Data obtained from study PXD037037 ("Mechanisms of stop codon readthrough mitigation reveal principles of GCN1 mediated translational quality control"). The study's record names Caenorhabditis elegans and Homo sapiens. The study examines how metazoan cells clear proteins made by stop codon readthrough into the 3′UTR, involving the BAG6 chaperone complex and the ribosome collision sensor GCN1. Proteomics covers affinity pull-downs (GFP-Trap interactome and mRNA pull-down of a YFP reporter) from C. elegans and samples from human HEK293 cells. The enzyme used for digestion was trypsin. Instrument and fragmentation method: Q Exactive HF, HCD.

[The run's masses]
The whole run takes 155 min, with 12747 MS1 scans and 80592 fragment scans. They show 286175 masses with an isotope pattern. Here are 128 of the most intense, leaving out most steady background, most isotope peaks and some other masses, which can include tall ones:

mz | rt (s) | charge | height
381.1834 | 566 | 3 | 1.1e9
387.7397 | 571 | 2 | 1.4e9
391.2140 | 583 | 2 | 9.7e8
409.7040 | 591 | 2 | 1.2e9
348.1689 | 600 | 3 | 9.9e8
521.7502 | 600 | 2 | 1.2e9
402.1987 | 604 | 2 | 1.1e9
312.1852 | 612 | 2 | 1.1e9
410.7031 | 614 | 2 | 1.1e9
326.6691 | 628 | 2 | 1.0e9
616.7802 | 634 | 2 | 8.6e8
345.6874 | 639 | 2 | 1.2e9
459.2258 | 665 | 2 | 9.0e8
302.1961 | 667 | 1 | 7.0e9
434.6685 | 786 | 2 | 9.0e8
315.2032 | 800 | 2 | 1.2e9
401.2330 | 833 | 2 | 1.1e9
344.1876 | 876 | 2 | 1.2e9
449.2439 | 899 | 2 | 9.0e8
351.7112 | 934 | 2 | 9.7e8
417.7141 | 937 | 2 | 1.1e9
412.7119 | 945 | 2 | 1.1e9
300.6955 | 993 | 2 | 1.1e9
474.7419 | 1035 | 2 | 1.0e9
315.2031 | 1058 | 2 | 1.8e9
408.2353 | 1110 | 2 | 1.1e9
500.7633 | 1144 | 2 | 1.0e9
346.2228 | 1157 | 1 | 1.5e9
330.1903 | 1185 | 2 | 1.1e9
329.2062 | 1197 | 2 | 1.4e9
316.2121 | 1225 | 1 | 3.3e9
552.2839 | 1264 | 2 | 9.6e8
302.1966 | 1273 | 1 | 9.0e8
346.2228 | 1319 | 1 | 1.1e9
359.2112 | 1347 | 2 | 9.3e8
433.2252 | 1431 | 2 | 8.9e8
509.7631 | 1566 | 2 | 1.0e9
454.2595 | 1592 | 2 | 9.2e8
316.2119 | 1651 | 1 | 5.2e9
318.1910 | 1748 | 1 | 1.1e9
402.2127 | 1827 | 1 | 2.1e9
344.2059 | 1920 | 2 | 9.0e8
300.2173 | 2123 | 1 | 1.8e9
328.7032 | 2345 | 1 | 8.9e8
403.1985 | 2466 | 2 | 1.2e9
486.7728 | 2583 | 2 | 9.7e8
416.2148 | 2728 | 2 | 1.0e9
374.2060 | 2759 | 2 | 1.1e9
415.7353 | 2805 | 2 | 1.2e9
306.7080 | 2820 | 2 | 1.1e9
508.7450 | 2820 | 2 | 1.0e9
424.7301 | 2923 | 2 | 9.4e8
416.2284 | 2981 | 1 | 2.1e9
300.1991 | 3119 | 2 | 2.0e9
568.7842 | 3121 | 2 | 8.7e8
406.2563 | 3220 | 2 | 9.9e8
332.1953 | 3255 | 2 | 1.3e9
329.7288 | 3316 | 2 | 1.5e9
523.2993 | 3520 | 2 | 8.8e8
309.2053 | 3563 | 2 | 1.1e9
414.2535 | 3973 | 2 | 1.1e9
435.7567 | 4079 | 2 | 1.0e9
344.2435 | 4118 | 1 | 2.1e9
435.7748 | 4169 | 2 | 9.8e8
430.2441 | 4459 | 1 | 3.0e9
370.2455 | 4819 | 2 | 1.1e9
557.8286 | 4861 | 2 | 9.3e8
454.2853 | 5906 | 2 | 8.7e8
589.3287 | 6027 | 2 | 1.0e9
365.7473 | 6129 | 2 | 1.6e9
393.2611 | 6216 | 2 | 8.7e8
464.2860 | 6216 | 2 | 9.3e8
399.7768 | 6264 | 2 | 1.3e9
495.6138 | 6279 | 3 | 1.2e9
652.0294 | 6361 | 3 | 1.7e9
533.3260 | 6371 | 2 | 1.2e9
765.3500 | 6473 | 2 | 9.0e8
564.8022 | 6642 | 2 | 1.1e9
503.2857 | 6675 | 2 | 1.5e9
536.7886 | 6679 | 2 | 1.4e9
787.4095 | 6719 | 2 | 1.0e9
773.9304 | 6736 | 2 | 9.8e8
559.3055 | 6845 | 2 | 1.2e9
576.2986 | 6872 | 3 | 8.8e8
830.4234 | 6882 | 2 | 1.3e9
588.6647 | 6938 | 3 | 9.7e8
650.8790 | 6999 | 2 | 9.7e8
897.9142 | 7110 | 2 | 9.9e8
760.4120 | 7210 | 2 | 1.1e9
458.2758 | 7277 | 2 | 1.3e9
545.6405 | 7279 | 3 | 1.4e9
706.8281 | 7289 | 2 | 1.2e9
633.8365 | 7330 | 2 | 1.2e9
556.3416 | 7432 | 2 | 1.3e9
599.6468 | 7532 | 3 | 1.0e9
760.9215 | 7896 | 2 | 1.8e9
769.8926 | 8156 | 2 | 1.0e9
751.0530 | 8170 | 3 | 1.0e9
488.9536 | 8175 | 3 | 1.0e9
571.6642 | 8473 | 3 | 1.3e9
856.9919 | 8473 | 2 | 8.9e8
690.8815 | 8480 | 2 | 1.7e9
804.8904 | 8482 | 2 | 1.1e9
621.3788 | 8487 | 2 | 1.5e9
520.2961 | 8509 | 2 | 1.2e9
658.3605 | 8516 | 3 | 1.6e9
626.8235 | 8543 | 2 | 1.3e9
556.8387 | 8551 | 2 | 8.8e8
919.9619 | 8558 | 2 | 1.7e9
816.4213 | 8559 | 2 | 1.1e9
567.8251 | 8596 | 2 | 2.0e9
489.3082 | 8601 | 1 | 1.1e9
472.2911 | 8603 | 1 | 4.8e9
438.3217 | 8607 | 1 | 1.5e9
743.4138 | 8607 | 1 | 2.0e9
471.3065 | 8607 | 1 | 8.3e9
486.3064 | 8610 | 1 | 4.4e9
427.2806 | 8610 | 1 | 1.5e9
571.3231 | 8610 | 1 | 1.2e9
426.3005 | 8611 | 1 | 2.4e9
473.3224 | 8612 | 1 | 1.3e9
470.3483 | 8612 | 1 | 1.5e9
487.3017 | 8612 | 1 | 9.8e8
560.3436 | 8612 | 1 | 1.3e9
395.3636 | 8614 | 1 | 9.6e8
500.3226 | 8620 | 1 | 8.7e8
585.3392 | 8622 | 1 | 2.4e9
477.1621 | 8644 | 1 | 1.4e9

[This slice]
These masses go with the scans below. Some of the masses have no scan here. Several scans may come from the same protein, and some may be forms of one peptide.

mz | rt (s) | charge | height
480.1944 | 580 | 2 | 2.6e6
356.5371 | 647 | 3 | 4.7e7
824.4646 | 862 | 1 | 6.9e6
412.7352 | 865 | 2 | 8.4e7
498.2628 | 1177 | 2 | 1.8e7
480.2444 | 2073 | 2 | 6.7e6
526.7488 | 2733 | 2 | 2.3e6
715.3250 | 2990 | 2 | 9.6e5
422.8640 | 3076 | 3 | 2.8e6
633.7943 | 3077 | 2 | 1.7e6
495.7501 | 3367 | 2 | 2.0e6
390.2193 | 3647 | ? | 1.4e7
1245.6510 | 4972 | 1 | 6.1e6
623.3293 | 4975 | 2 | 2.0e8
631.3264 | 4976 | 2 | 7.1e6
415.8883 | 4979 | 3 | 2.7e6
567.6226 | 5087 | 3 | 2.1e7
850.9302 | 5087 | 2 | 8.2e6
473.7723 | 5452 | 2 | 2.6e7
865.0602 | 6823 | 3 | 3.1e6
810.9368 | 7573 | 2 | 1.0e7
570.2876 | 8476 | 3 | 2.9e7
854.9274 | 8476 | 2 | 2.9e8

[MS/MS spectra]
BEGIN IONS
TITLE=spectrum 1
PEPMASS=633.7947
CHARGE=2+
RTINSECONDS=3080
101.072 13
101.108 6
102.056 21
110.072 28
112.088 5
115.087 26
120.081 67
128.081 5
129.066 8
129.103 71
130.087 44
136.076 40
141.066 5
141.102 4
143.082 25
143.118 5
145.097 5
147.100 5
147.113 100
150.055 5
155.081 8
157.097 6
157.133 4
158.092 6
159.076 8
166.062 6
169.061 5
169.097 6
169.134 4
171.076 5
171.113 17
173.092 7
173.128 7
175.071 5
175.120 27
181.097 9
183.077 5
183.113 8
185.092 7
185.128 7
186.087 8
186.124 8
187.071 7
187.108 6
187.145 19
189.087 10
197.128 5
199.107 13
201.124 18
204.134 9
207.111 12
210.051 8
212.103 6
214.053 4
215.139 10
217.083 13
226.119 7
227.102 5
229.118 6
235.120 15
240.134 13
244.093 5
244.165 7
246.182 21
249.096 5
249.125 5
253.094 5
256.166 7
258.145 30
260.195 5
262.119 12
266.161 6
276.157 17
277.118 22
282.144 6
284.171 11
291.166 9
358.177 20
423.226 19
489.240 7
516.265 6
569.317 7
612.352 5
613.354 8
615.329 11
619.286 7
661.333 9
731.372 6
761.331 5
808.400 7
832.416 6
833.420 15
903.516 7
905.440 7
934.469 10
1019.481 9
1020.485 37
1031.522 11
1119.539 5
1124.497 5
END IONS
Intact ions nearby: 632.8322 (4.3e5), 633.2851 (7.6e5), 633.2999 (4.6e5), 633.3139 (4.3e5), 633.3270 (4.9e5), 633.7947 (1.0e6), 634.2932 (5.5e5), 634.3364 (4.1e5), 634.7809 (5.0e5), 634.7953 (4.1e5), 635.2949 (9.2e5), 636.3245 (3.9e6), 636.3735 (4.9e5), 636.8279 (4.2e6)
Best hit: AADSNFFTEHK
Match confidence: very likely, 95%
Alternatives: none found
Source protein: Glycosyl hydrolase family 13 catalytic domain-containing protein (atgp-2, O45298)
Assigned peaks: 101.108 is imm K, 102.056 is imm E, 110.072 is imm H, 115.087 is a2, 120.081 is imm F, 129.103 is y1-H2O, 130.087 is y1-NH3, 143.082 is b2, 147.113 is y1, 266.161 is y2-H2O, 284.171 is y2, 661.333 is y5, 808.400 is y6, 1124.497 is y9

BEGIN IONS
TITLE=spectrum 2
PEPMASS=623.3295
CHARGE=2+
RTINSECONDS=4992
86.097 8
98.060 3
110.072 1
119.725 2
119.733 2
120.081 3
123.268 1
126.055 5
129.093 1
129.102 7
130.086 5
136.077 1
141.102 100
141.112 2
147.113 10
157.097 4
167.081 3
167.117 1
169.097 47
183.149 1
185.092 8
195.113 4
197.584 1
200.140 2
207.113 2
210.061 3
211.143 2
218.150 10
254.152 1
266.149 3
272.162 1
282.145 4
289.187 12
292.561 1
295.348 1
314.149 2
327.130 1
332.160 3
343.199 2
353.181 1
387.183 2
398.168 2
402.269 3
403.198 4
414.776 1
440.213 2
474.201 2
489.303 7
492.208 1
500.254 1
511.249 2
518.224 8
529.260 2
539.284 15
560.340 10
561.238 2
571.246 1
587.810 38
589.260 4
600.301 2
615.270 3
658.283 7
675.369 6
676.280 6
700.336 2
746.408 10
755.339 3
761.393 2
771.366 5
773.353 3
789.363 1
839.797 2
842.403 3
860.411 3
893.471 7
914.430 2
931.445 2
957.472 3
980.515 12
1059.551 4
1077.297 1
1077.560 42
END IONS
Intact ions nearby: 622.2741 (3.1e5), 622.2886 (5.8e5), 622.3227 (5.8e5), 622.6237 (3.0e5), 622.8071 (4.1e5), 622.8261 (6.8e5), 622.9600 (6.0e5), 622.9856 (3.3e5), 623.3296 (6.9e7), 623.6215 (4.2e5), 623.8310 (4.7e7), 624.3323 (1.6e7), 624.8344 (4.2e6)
Best hit: APPSFADASIAAK
Match confidence: near certain, 99%
Alternatives: none found
Source protein: F-ATPase gamma subunit (CELE_Y69A2AR.18, Q95XJ0)
Assigned peaks: 86.097 is imm L/I, 120.081 is imm F, 129.102 is y1-H2O, 130.086 is y1-NH3, 141.102 is a2, 147.113 is y1, 157.097 is PS-CO internal, 167.081 is PS-H2O internal, 167.117 is PP-CO internal, 169.097 is b2, 185.092 is PS internal, 195.113 is PP internal, 200.140 is y2-H2O, 218.150 is y2, 266.149 is b3, 272.162 is y3-NH3, 282.145 is PPS internal, 289.187 is y3, 314.149 is PSF-H2O internal, 332.160 is PSF internal, 343.199 is ASIA internal, 353.181 is b4, 402.269 is y4, 403.198 is PSFA internal, 489.303 is y5, 500.254 is b5, 518.224 is PSFAD internal, 539.284 is y11^2+, 560.340 is y6, 587.810 is y12^2+, 589.260 is PSFADA internal, 675.369 is y7, 746.408 is y8, 893.471 is y9, 957.472 is b10, 980.515 is y10, 1059.551 is y11-H2O, 1077.560 is y11

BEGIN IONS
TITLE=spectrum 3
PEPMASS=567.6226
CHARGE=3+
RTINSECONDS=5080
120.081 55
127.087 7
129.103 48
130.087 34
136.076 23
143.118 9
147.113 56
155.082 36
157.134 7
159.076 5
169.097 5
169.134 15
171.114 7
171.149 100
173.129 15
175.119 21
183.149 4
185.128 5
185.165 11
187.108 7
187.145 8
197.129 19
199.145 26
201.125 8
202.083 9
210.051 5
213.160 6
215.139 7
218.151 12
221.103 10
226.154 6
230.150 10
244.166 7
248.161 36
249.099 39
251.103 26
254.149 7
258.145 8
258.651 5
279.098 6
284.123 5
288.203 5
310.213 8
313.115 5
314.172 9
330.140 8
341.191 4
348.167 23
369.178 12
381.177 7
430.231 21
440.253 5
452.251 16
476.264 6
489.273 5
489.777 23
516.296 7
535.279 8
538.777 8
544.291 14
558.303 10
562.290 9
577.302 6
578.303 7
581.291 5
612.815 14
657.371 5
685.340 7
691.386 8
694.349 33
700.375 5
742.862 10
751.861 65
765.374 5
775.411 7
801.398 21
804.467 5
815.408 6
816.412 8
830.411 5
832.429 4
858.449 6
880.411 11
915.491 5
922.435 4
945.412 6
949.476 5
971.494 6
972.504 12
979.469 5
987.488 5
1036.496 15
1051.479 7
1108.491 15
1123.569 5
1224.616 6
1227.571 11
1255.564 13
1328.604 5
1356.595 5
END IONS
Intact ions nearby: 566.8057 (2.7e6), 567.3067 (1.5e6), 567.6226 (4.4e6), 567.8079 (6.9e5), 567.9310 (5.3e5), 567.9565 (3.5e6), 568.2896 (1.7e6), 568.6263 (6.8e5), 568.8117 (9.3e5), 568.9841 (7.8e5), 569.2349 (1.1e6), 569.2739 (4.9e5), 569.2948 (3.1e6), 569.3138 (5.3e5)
Best hit: VVDYTGDRTIEGFTK
Match confidence: near certain, 99%
Alternatives: none found
Source protein: Protein disulfide-isomerase 2 (pdi-2, Q17770)
Assigned peaks: 120.081 is imm F, 129.103 is y1-H2O, 130.087 is y1-NH3, 136.076 is imm Y, 147.113 is y1, 159.076 is TG internal, 171.149 is a2, 187.145 is TI-CO internal, 197.129 is TI-H2O internal, 199.145 is b2, 215.139 is TI internal, 230.150 is y2-H2O, 248.161 is y2, 251.103 is DY-CO internal, 279.098 is DY internal, 314.172 is b3, 452.251 is y4, 476.264 is y8^2+, 562.290 is y10^2+, 581.291 is y5, 612.815 is y11^2+, 685.340 is y12-H2O^2+, 694.349 is y12^2+, 742.862 is y13-H2O^2+, 751.861 is y13^2+, 801.398 is y14^2+, 1123.569 is y10, 1224.616 is y11

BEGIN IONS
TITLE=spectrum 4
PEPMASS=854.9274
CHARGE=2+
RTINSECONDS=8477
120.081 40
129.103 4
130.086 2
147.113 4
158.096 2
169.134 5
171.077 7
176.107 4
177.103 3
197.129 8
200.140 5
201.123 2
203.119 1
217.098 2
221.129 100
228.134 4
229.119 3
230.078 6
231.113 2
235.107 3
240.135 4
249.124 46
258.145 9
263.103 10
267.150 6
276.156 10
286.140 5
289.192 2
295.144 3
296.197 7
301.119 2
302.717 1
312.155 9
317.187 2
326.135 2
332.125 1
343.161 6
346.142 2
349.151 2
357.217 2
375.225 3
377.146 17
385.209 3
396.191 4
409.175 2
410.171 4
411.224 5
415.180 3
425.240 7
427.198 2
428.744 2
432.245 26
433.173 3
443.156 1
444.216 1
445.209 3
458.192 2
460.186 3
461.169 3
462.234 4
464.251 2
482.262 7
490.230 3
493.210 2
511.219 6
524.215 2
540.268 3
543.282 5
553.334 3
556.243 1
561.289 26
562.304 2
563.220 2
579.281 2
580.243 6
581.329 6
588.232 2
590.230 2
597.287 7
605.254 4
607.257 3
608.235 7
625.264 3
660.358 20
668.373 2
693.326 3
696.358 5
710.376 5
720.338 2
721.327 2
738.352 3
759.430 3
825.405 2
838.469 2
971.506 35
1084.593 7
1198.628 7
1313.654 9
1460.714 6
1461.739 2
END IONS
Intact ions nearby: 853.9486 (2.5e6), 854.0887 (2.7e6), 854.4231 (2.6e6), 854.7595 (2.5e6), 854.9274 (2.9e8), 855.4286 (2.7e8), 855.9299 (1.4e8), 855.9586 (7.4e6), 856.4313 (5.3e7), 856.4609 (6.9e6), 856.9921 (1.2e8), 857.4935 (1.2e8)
Best hit: TFFDNIDPVVEGVEK
Match confidence: near certain, 99%
Alternatives: none found
Source protein: F-ATPase gamma subunit (CELE_Y69A2AR.18, Q95XJ0)
Assigned peaks: 120.081 is imm F, 129.103 is y1-H2O, 130.086 is y1-NH3, 147.113 is y1, 169.134 is PV-CO internal, 197.129 is PV internal, 200.140 is NI-CO internal, 201.123 is ID-CO internal, 221.129 is a2, 228.134 is NI internal, 229.119 is ID internal, 230.078 is DN internal, 231.113 is b2-H2O, 235.107 is FD-CO internal, 249.124 is b2, 258.145 is y2-H2O, 263.103 is FD internal, 267.150 is FF-CO internal, 276.156 is y2, 286.140 is VEG internal, 295.144 is FF internal, 296.197 is PVV internal, 312.155 is DPV internal, 343.161 is DNI internal, 357.217 is y3-H2O, 375.225 is y3, 377.146 is FDN internal, 385.209 is VVEG internal, 396.191 is b3, 410.171 is FFD internal, 411.224 is DPVV internal, 415.180 is EGVE internal, 425.240 is IDPV internal, 428.744 is y8^2+, 432.245 is y4, 458.192 is DNID internal, 482.262 is PVVEG internal, 490.230 is FDNI internal, 493.210 is b4-H2O, 511.219 is b4, 524.215 is FFDN internal, 543.282 is y5-H2O, 561.289 is y5, 581.329 is PVVEGV internal, 607.257 is b5-H2O, 608.235 is b5-NH3, 625.264 is b5, 660.358 is y6, 720.338 is b6-H2O, 721.327 is b6-NH3, 738.352 is b6, 759.430 is y7, 838.469 is y8-H2O, 971.506 is y9, 1084.593 is y10, 1198.628 is y11, 1313.654 is y12, 1460.714 is y13

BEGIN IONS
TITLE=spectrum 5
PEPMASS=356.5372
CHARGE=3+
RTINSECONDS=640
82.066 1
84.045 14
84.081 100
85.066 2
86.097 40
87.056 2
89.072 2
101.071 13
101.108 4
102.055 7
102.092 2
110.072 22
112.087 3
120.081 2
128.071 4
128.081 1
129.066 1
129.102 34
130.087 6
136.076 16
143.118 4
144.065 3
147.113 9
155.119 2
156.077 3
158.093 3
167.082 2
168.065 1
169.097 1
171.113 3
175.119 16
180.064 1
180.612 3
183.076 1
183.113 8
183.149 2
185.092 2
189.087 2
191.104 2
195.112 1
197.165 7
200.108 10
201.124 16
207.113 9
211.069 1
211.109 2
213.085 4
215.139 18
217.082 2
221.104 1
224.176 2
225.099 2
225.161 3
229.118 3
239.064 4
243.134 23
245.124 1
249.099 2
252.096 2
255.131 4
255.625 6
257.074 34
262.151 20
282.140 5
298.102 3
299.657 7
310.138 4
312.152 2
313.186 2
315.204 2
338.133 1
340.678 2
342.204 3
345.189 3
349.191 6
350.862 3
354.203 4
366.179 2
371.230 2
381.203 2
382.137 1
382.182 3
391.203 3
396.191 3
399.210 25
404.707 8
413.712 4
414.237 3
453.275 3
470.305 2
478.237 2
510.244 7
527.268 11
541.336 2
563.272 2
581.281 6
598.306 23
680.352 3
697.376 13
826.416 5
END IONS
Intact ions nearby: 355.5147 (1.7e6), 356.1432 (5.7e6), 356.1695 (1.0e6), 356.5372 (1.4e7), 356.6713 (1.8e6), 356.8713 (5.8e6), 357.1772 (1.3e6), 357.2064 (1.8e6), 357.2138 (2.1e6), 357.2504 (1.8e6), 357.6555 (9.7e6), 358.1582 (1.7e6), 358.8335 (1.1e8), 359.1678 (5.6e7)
Best hit: KLEVAQHSR
Match confidence: near certain, 99%
Alternatives: none found
Source protein: Large ribosomal subunit protein eL43 (rpl-37A, Q9U2A8)
Assigned peaks: 84.045 is imm E-H2O, 84.081 is imm K-NH3, 86.097 is imm L/I, 101.071 is imm Q, 101.108 is a1, 102.055 is imm E, 110.072 is imm H, 112.087 is imm R-NH3, 158.093 is y1-NH3, 175.119 is y1, 191.104 is y3-H2O^2+, 200.108 is y3^2+, 224.176 is b2-H2O, 225.161 is b2-NH3, 245.124 is y2-NH3, 255.131 is y4-H2O^2+, 255.625 is y4-NH3^2+, 262.151 is y2, 299.657 is y5^2+, 340.678 is y6-NH3^2+, 342.204 is LEV internal, 349.191 is y6^2+, 350.862 is parent-NH3^3+, 354.203 is b3-NH3, 371.230 is b3, 381.203 is y3-H2O, 382.182 is y3-NH3, 399.210 is y3, 404.707 is y7-H2O^2+, 413.712 is y7^2+, 453.275 is b4-NH3, 510.244 is y4-NH3, 527.268 is y4, 541.336 is b5, 581.281 is y5-NH3, 598.306 is y5, 680.352 is y6-NH3, 697.376 is y6, 826.416 is y7

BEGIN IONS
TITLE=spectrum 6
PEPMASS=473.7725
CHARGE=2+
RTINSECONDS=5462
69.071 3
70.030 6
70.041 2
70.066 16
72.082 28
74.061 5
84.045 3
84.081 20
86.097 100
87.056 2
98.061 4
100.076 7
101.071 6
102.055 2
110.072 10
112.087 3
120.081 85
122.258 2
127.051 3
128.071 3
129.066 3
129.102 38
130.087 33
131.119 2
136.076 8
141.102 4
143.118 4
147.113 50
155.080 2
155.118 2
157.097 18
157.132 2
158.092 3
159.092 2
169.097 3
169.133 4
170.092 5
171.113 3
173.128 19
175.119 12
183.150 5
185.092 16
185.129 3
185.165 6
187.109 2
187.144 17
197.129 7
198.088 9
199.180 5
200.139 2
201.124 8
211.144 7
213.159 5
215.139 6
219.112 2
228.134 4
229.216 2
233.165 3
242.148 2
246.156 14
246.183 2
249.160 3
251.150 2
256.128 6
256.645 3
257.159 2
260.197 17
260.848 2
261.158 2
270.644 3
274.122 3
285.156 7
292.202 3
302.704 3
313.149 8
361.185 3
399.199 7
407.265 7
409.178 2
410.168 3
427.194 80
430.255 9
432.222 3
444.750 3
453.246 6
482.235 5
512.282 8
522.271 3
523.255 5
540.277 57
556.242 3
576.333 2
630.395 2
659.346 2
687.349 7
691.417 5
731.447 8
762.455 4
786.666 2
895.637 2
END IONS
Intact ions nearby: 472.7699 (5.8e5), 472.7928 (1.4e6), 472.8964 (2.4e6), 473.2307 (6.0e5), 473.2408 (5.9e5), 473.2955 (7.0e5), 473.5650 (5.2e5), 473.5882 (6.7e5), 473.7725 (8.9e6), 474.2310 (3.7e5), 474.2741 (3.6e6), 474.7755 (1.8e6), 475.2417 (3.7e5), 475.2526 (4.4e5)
Best hit: no confident match

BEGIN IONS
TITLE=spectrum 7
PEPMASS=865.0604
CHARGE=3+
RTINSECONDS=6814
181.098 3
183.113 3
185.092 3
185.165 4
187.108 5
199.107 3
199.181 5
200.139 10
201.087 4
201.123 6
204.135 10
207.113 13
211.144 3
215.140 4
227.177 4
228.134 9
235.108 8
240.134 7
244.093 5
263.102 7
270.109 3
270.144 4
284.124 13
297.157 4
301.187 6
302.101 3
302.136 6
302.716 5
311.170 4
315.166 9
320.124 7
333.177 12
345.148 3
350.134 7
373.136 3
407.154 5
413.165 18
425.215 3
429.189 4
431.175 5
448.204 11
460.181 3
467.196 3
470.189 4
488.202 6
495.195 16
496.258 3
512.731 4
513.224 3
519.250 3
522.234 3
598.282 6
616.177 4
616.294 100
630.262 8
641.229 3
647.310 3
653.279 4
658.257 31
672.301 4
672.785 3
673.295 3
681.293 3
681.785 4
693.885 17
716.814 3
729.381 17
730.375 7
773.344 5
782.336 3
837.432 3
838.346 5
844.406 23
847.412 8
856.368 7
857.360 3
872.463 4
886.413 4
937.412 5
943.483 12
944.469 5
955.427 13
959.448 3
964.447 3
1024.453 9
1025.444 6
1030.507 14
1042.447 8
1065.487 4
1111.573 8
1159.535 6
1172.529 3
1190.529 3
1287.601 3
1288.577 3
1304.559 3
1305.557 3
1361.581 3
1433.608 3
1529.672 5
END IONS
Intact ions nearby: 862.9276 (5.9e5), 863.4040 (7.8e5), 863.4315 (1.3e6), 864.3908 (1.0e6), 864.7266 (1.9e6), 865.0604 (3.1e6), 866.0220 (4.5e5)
Best hit: NDQHYPTVSFDGAESVDIPADEGK via the M+2 peak
Match confidence: near certain, 99%
Alternatives: none found
Source protein: Uncharacterized protein ZK512.8 (ZK512.8, P34646)
Assigned peaks: 181.098 is PT-H2O internal, 183.113 is TV-H2O internal, 187.108 is y2-NH3, 199.107 is PT internal, 201.087 is AE internal, 201.123 is TV internal, 204.135 is y2, 207.113 is SF-CO internal, 211.144 is IP internal, 235.108 is SF internal, 244.093 is DQ internal, 263.102 is FD internal, 284.124 is PAD internal, 302.101 is DEG internal, 302.136 is SVD internal, 315.166 is y3-H2O, 320.124 is FDG internal, 333.177 is y3, 350.134 is SFD internal, 373.136 is DGAE internal, 407.154 is SFDG internal, 413.165 is PADE internal, 429.189 is QHY internal, 431.175 is y4-NH3, 448.204 is y4, 470.189 is PADEG internal, 495.195 is b4, 512.731 is b9-H2O^2+, 513.224 is b9-NH3^2+, 519.250 is y5, 598.282 is y6-H2O, 616.294 is y6, 630.262 is a5, 641.229 is b5-NH3, 658.257 is b5, 672.785 is b12-NH3^2+, 681.293 is b12^2+, 716.814 is b13^2+, 729.381 is y7, 838.346 is b7-H2O, 844.406 is y8, 856.368 is b7, 937.412 is b8-H2O, 943.483 is y9, 955.427 is b8, 1024.453 is b9-H2O, 1025.444 is b9-NH3, 1030.507 is y10, 1042.447 is b9, 1159.535 is y11, 1172.529 is y22-H2O^2+, 1287.601 is y13, 1304.559 is b11, 1305.557 is b11 13C, 1361.581 is b12

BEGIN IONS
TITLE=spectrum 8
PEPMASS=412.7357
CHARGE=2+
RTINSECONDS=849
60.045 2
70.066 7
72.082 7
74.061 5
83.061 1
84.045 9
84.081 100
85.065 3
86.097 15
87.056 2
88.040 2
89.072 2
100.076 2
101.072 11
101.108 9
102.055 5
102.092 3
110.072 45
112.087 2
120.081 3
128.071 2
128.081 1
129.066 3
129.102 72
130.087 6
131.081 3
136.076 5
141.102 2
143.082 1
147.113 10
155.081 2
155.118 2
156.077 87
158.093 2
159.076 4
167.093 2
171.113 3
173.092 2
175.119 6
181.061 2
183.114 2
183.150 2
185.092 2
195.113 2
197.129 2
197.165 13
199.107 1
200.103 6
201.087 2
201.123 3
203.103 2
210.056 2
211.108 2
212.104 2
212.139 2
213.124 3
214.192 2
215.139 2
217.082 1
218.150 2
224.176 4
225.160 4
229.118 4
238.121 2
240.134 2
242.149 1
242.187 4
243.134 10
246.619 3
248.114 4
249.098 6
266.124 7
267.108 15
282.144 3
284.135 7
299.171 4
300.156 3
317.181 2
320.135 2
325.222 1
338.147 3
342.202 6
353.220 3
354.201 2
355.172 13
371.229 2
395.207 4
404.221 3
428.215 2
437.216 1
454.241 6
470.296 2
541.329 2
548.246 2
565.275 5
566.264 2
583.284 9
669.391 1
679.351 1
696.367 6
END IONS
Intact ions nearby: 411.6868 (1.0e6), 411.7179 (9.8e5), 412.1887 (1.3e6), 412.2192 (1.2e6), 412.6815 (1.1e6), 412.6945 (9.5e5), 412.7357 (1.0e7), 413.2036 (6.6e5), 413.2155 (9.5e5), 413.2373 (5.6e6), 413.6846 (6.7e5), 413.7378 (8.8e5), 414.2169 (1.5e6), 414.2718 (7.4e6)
Against scan 5, the neutral mass is about 243.13 Da lighter. Recurring here: that scan's b3 and b5. Moved by the same mass: that scan's y3 to 156.077 (y1 here), y4 to 284.135 (y2 here), y5 to 355.172 (y3 here), y6 to 454.241 (y4 here), y7 to 583.284 (y5 here).
Best hit: KLEVAQH
Match confidence: near certain, 99%
Alternatives: none found
Source protein: Large ribosomal subunit protein eL43 (rpl-37A, Q9U2A8)
Assigned peaks: 72.082 is imm V, 84.045 is imm E-H2O, 84.081 is imm K-NH3, 86.097 is imm L/I, 101.072 is imm Q, 101.108 is a1, 102.055 is imm E, 110.072 is imm H, 156.077 is y1, 214.192 is a2, 224.176 is b2-H2O, 225.160 is b2-NH3, 242.187 is b2, 266.124 is y2-H2O, 267.108 is y2-NH3, 282.144 is EVA-H2O internal, 284.135 is y2, 299.171 is VAQ internal, 300.156 is EVA internal, 338.147 is y3-NH3, 342.202 is LEV internal, 353.220 is b3-H2O, 354.201 is b3-NH3, 355.172 is y3, 371.229 is b3, 404.221 is parent-NH3^2+, 428.215 is EVAQ internal, 437.216 is y4-NH3, 454.241 is y4, 470.296 is b4, 541.329 is b5, 565.275 is y5-H2O, 583.284 is y5, 669.391 is b6, 696.367 is y6

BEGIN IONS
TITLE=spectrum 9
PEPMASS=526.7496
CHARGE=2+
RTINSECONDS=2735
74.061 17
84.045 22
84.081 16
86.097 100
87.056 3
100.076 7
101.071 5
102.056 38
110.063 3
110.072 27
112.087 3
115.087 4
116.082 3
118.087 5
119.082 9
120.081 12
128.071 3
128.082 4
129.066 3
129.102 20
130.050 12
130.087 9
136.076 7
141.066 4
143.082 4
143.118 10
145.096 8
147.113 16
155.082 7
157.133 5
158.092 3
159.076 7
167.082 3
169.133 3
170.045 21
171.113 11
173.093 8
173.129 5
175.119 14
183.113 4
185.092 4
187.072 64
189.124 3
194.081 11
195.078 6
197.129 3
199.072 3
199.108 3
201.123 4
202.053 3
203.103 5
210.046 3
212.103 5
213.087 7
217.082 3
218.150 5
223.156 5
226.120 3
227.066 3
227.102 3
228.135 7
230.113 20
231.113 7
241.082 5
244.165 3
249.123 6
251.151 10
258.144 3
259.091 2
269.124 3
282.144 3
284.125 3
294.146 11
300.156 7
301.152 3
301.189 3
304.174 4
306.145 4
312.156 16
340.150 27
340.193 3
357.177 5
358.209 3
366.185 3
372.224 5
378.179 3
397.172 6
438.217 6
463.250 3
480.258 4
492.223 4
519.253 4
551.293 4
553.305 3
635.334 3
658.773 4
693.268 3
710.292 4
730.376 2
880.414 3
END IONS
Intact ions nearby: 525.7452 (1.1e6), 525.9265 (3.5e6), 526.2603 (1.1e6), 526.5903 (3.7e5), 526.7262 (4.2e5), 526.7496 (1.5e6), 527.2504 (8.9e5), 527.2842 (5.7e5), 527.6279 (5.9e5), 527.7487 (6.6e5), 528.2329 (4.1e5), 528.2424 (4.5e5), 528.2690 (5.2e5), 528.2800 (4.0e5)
Best hit: ATGIW(+31.99)NC(+57.02)AK
Match confidence: toss-up, 40%
Alternatives: something unlisted - toss-up, 60%
Source protein: Large ribosomal subunit protein eL43 (rpl-37A, Q9U2A8), if the peptide is right
Assigned peaks: 74.061 is imm T, 84.081 is imm K-NH3, 86.097 is imm L/I, 87.056 is imm N, 129.102 is y1-H2O, 130.087 is y1-NH3, 145.096 is a2, 147.113 is y1, 155.082 is b2-H2O, 173.093 is b2, 201.123 is y2-NH3, 212.103 is b3-H2O, 218.150 is y2, 230.113 is b3, 378.179 is y3, 492.223 is y4, 693.268 is y5-NH3, 710.292 is y5

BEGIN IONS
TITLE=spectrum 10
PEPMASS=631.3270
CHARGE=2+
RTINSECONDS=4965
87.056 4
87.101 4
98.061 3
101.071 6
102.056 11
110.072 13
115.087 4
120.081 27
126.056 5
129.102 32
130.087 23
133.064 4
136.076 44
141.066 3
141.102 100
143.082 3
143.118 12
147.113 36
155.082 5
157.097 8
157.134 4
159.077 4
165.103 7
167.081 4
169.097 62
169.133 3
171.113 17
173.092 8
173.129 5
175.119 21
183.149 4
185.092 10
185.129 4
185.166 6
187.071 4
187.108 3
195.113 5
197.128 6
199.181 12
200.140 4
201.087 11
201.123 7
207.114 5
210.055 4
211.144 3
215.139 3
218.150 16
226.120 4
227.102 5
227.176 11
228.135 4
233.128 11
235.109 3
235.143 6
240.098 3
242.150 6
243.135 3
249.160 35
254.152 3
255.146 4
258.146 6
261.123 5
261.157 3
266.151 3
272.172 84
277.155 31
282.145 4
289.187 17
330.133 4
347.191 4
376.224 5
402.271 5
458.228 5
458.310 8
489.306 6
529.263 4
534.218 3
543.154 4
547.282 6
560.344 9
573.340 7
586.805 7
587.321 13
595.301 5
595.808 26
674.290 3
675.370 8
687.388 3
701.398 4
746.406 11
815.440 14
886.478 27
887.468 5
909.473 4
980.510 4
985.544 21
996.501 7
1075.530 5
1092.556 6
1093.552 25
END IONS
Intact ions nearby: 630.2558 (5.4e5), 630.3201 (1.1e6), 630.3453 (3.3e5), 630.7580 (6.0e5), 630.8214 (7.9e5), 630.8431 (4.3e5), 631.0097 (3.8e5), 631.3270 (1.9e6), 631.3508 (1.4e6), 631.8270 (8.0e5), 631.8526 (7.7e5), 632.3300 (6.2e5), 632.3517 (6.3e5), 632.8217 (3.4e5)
Best hit: none found

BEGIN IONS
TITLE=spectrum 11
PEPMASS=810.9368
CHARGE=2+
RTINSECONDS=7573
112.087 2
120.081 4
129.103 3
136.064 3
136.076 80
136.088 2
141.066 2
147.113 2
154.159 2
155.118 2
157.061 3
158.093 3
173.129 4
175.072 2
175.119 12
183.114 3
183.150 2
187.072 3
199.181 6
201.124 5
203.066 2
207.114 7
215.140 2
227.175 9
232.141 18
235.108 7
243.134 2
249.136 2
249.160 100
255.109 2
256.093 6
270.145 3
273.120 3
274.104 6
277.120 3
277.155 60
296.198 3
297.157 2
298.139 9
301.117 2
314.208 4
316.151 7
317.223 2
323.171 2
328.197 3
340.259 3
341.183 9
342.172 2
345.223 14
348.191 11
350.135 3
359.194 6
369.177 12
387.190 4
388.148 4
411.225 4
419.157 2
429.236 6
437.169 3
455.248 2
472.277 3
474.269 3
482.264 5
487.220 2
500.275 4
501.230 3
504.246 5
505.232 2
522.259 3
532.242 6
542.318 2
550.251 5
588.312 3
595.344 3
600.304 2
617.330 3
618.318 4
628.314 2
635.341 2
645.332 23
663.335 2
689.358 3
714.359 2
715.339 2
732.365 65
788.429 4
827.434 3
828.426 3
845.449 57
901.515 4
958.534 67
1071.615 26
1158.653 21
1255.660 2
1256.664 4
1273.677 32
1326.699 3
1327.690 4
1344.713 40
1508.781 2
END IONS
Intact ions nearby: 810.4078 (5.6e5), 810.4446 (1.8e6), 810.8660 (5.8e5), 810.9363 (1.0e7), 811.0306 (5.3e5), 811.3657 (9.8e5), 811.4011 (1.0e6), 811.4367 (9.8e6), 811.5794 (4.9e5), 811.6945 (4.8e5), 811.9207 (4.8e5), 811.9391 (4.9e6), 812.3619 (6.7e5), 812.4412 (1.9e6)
Best hit: LYAN(+0.98)SILLSGNEIGR
Match confidence: near certain, 99%
Alternatives: none found
Source protein: F-ATPase gamma subunit (CELE_Y69A2AR.18, Q95XJ0)
Assigned peaks: 112.087 is imm R-NH3, 136.076 is imm Y, 158.093 is y1-NH3, 173.129 is SI-CO internal, 175.072 is N(+0.98)S-CO internal, 175.119 is y1, 183.114 is SI-H2O internal, 187.072 is AN(+0.98) internal, 199.181 is IL-CO internal, 201.124 is SI internal, 203.066 is N(+0.98)S internal, 207.114 is YA-CO internal, 215.140 is EI-CO internal, 227.175 is IL internal, 232.141 is y2, 235.108 is YA internal, 243.134 is EI internal, 249.160 is a2, 256.093 is AN(+0.98)S-H2O internal, 274.104 is AN(+0.98)S internal, 277.155 is b2, 296.198 is SIL-H2O internal, 298.139 is N(+0.98)SI-H2O internal, 301.117 is GNE internal, 314.208 is SIL internal, 316.151 is N(+0.98)SI internal, 328.197 is y3-NH3, 340.259 is ILL internal, 345.223 is y3, 348.191 is b3, 350.135 is YAN(+0.98) internal, 387.190 is AN(+0.98)SI internal, 388.148 is SGNE internal, 429.236 is N(+0.98)SIL internal, 437.169 is YAN(+0.98)S internal, 474.269 is y4, 522.259 is a5, 532.242 is b5-H2O, 550.251 is b5, 588.312 is y5, 635.341 is a6, 645.332 is y6, 663.335 is b6, 714.359 is y7-H2O, 715.339 is y7-NH3, 732.365 is y7, 827.434 is y8-H2O, 828.426 is y8-NH3, 845.449 is y8, 958.534 is y9, 1071.615 is y10, 1158.653 is y11, 1255.660 is y12-H2O, 1273.677 is y12, 1326.699 is y13-H2O, 1327.690 is y13-NH3, 1344.713 is y13

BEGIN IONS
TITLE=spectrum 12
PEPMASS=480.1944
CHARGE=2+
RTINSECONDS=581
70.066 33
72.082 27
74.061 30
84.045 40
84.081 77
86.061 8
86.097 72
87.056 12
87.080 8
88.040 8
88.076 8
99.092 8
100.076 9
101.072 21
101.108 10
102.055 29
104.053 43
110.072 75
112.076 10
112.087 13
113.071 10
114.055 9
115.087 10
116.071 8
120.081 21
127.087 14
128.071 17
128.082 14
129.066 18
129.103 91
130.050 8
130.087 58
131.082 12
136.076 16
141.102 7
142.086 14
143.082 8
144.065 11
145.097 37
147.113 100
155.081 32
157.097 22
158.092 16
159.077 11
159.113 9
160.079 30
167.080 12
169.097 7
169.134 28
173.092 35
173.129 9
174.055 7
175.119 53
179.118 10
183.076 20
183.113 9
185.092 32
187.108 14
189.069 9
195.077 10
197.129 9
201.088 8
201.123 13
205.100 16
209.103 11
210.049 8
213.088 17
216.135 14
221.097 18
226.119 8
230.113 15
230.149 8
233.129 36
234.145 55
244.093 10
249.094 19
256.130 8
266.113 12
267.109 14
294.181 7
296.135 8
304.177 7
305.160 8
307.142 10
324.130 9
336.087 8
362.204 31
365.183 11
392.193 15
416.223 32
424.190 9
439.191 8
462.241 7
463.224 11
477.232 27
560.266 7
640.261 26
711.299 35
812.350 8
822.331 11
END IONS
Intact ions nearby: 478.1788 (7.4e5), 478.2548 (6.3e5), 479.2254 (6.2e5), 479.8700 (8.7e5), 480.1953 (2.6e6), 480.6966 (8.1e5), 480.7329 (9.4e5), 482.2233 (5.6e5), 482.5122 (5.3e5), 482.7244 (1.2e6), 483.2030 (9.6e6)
Best hit: M(+15.99)TAM(+31.99)DGASK
Match confidence: very likely, 90%
Alternatives: none found
Source protein: F-ATPase gamma subunit (CELE_Y69A2AR.18, Q95XJ0)
Assigned peaks: 74.061 is imm T, 84.081 is imm K-NH3, 88.040 is imm D, 101.108 is imm K, 104.053 is imm M, 129.103 is y1-H2O, 130.087 is y1-NH3, 147.113 is y1, 173.092 is y4-NH3^2+, 185.092 is b2-CH4SO, 216.135 is y2-H2O, 221.097 is a2, 230.113 is y5-H2O^2+, 234.145 is y2, 244.093 is DGA internal, 249.094 is b2, 256.130 is b3-CH4SO, 336.087 is M(+31.99)DG internal, 362.204 is y4, 477.232 is y5, 640.261 is y6, 711.299 is y7, 812.350 is y8

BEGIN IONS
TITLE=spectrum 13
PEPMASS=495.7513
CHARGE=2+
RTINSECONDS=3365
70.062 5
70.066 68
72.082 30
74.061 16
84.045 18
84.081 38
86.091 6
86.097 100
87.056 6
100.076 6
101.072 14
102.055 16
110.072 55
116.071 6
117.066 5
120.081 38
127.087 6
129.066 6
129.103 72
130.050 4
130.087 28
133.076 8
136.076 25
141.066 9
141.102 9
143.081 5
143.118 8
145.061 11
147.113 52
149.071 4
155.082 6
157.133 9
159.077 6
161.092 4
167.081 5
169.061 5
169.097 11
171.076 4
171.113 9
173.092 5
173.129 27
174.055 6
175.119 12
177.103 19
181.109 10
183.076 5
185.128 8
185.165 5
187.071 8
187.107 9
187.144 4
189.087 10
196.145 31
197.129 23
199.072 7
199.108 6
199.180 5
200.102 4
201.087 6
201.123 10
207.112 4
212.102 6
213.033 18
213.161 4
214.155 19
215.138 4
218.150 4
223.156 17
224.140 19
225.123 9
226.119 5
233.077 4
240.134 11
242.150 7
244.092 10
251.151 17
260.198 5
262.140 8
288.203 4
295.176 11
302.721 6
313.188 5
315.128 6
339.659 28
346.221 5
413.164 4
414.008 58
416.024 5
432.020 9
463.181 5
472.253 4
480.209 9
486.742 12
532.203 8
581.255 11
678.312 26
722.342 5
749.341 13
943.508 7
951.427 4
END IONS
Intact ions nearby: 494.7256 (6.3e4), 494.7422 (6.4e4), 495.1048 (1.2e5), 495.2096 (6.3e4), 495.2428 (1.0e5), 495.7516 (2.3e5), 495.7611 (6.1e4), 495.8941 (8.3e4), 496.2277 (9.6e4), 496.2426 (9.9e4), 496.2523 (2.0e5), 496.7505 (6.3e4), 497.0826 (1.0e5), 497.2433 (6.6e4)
Best hit: QLAPTW(+31.99)DK
Match confidence: very likely, 90%
Alternatives: none found
Source protein: Protein disulfide-isomerase 2 (pdi-2, Q17770)
Assigned peaks: 70.066 is imm P, 74.061 is imm T, 84.045 is imm Q-NH3, 84.081 is imm K-NH3, 86.097 is imm L/I, 101.072 is a1, 129.103 is y1-H2O, 130.087 is y1-NH3, 147.113 is y1, 214.155 is a2, 224.140 is b2-H2O, 225.123 is b2-NH3, 242.150 is b2, 262.140 is y2, 295.176 is b3-H2O, 313.188 is b3, 339.659 is y5^2+, 463.181 is y3-NH3, 480.209 is y3, 486.742 is parent-H2O^2+, 532.203 is PTW(+31.99)D internal, 581.255 is y4, 678.312 is y5, 749.341 is y6

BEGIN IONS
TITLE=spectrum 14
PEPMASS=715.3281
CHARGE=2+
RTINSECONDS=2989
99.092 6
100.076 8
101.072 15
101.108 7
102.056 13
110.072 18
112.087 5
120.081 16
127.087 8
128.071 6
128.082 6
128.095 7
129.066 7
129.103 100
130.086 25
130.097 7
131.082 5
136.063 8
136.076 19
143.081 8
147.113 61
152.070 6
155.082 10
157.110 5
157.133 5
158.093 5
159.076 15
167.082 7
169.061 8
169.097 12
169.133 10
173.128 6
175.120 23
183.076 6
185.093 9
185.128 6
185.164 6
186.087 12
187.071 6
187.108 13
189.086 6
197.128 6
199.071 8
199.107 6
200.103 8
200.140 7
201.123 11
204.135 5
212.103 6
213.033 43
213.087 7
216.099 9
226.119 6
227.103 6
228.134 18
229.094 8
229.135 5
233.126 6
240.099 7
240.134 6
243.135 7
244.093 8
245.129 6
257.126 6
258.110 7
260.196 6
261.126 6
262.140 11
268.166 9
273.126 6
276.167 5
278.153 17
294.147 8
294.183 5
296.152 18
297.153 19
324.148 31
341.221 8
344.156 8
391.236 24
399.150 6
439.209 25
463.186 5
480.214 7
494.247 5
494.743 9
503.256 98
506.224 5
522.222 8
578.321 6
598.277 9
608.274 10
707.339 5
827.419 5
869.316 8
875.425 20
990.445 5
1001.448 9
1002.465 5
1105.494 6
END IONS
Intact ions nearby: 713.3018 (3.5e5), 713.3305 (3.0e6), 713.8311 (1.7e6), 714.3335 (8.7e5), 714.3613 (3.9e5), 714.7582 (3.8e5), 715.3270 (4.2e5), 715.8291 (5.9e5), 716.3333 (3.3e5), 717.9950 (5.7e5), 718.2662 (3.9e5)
Best hit: unassigned

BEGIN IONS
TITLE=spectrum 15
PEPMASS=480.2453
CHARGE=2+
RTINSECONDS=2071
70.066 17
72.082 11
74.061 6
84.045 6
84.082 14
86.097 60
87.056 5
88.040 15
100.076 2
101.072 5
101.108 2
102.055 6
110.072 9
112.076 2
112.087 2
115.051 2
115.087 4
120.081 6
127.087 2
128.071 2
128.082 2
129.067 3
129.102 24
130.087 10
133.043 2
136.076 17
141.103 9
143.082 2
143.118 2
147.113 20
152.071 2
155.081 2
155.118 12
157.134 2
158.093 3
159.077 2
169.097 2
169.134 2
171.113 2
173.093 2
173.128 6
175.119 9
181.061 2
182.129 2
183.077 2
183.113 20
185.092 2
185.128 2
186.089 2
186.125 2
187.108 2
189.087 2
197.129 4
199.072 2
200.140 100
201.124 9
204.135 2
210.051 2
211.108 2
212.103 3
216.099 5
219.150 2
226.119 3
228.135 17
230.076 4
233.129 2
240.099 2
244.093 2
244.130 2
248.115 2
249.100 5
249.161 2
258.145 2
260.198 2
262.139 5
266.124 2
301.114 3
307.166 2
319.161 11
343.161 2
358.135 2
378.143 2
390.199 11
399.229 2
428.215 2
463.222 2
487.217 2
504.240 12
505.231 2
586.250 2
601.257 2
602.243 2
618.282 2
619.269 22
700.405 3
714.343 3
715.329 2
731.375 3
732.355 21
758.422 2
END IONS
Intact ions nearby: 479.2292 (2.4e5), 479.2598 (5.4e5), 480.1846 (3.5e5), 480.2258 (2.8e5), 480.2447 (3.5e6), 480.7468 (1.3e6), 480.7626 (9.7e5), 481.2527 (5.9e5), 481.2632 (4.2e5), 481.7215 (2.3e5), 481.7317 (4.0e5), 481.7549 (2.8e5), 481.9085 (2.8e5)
Best hit: NILN(+0.98)NAGDK
Match confidence: very likely, 90%
Alternatives: NILNN(+0.98)AGDK - long shot, 10%
These differ only in where the modification sits.
Source protein: F-ATPase gamma subunit (CELE_Y69A2AR.18, Q95XJ0)
Assigned peaks, taking the likeliest candidate: 84.082 is imm K-NH3, 86.097 is imm L/I, 87.056 is a1, 88.040 is imm D, 101.072 is AG-CO internal, 101.108 is imm K, 129.067 is AG internal, 129.102 is y1-H2O, 130.087 is y1-NH3, 147.113 is y1, 158.093 is NA-CO internal, 186.089 is NA internal, 200.140 is a2, 211.108 is b2-NH3, 228.135 is b2, 230.076 is N(+0.98)N internal, 244.093 is AGD internal, 244.130 is y2-H2O, 262.139 is y2, 301.114 is N(+0.98)NA internal, 319.161 is y3, 343.161 is LN(+0.98)N internal, 358.135 is N(+0.98)NAG internal, 390.199 is y4, 487.217 is y5-NH3, 504.240 is y5, 601.257 is y6-H2O, 602.243 is y6-NH3, 619.269 is y6, 714.343 is y7-H2O, 715.329 is y7-NH3, 732.355 is y7

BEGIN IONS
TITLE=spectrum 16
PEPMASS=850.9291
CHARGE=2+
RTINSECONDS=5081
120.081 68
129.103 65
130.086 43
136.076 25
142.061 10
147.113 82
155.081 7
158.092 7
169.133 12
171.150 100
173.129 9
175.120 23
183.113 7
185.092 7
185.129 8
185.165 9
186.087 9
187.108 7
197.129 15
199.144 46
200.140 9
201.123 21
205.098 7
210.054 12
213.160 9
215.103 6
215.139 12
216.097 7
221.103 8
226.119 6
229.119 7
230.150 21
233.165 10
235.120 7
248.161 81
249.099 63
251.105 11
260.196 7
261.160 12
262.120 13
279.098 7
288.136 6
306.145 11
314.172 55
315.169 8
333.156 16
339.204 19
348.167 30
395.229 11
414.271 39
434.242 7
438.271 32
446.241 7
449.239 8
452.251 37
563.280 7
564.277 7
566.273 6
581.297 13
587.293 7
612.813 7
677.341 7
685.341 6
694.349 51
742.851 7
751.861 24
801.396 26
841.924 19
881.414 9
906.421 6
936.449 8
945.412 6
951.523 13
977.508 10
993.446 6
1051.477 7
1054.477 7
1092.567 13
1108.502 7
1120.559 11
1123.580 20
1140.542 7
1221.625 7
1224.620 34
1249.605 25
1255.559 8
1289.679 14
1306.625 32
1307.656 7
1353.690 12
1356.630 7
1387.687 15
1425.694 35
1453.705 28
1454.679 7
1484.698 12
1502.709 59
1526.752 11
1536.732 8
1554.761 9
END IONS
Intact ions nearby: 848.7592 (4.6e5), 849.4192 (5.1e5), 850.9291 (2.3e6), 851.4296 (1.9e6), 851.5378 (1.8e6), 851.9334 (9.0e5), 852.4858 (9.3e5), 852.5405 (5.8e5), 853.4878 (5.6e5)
Same neutral mass as scan 3, in a different charge state and at about the same time. Recurring here: that scan's y4, y5, y10, y11, y11^2+, y12^2+, y13^2+ and y14^2+.
Best hit: VVDYTGDRTIEGFTK
Match confidence: near certain, 99%
Alternatives: none found
Source protein: Protein disulfide-isomerase 2 (pdi-2, Q17770)
Assigned peaks: 120.081 is imm F, 129.103 is y1-H2O, 130.086 is y1-NH3, 136.076 is imm Y, 147.113 is y1, 171.150 is a2, 187.108 is VD-CO internal, 197.129 is TI-H2O internal, 199.144 is b2, 205.098 is GF internal, 215.103 is VD internal, 215.139 is TI internal, 230.150 is y2-H2O, 248.161 is y2, 251.105 is DY-CO internal, 279.098 is DY internal, 288.136 is GFT-H2O internal, 306.145 is GFT internal, 314.172 is b3, 395.229 is y3, 434.242 is y4-H2O, 452.251 is y4, 563.280 is y5-H2O, 581.297 is y5, 612.813 is y11^2+, 677.341 is y6-NH3, 685.341 is y12-H2O^2+, 694.349 is y12^2+, 742.851 is y13-H2O^2+, 751.861 is y13^2+, 801.396 is y14^2+, 841.924 is parent-H2O^2+, 906.421 is b8, 951.523 is y8, 1092.567 is a10, 1120.559 is b10, 1123.580 is y10, 1224.620 is y11, 1249.605 is b11, 1306.625 is b12, 1387.687 is y12, 1425.694 is a13, 1453.705 is b13, 1484.698 is y13-H2O, 1502.709 is y13, 1526.752 is a14, 1536.732 is b14-H2O, 1554.761 is b14

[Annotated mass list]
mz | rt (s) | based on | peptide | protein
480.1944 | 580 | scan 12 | M(+15.99)TAM(+31.99)DGASK | F-ATPase gamma subunit (Q95XJ0)
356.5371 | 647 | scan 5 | KLEVAQHSR | rpl-37A
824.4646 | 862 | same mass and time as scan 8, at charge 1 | KLEVAQH | rpl-37A
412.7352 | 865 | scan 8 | KLEVAQH | rpl-37A
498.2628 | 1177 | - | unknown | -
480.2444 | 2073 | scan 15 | NILN(+0.98)NAGDK (site uncertain) | F-ATPase gamma subunit (Q95XJ0)
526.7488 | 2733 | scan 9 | ATGIW(+31.99)NC(+57.02)AK (only a guess) | rpl-37A, if the peptide is right
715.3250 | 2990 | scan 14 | unknown | -
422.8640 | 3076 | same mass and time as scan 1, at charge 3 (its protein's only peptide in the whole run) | AADSNFFTEHK | atgp-2 (rests on one peptide)
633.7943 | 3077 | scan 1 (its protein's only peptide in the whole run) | AADSNFFTEHK | atgp-2 (rests on one peptide)
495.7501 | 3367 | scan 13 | QLAPTW(+31.99)DK | pdi-2
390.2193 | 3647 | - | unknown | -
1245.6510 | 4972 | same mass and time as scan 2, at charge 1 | APPSFADASIAAK | F-ATPase gamma subunit (Q95XJ0)
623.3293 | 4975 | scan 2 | APPSFADASIAAK | F-ATPase gamma subunit (Q95XJ0)
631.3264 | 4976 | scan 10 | unknown | -
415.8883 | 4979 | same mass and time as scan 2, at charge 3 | APPSFADASIAAK | F-ATPase gamma subunit (Q95XJ0)
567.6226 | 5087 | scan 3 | VVDYTGDRTIEGFTK | pdi-2
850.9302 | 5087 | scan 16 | VVDYTGDRTIEGFTK | pdi-2
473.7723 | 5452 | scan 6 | unknown | -
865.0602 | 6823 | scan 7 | NDQHYPTVSFDGAESVDIPADEGK via the M+2 peak | ZK512.8
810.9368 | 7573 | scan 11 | LYAN(+0.98)SILLSGNEIGR | F-ATPase gamma subunit (Q95XJ0)
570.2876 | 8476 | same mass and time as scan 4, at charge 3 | TFFDNIDPVVEGVEK | F-ATPase gamma subunit (Q95XJ0)
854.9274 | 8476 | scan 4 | TFFDNIDPVVEGVEK | F-ATPase gamma subunit (Q95XJ0)

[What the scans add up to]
- Scans 2, 4, 11, 12 and 15: 5 peptides of F-ATPase gamma subunit (CELE_Y69A2AR.18, Q95XJ0). These scans cover residues 75-89, 120-128, 146-173 and 256-264 of its 299 residues.
- Scans 3, 13 and 16: 2 peptides of Protein disulfide-isomerase 2 (pdi-2, Q17770). These scans cover residues 398-405 and 449-463 of its 493 residues.
- Scans 5 and 8: 2 peptides of Large ribosomal subunit protein eL43 (rpl-37A, Q9U2A8). These scans cover residues 28-36 of its 91 residues. Scan 9 may belong here too.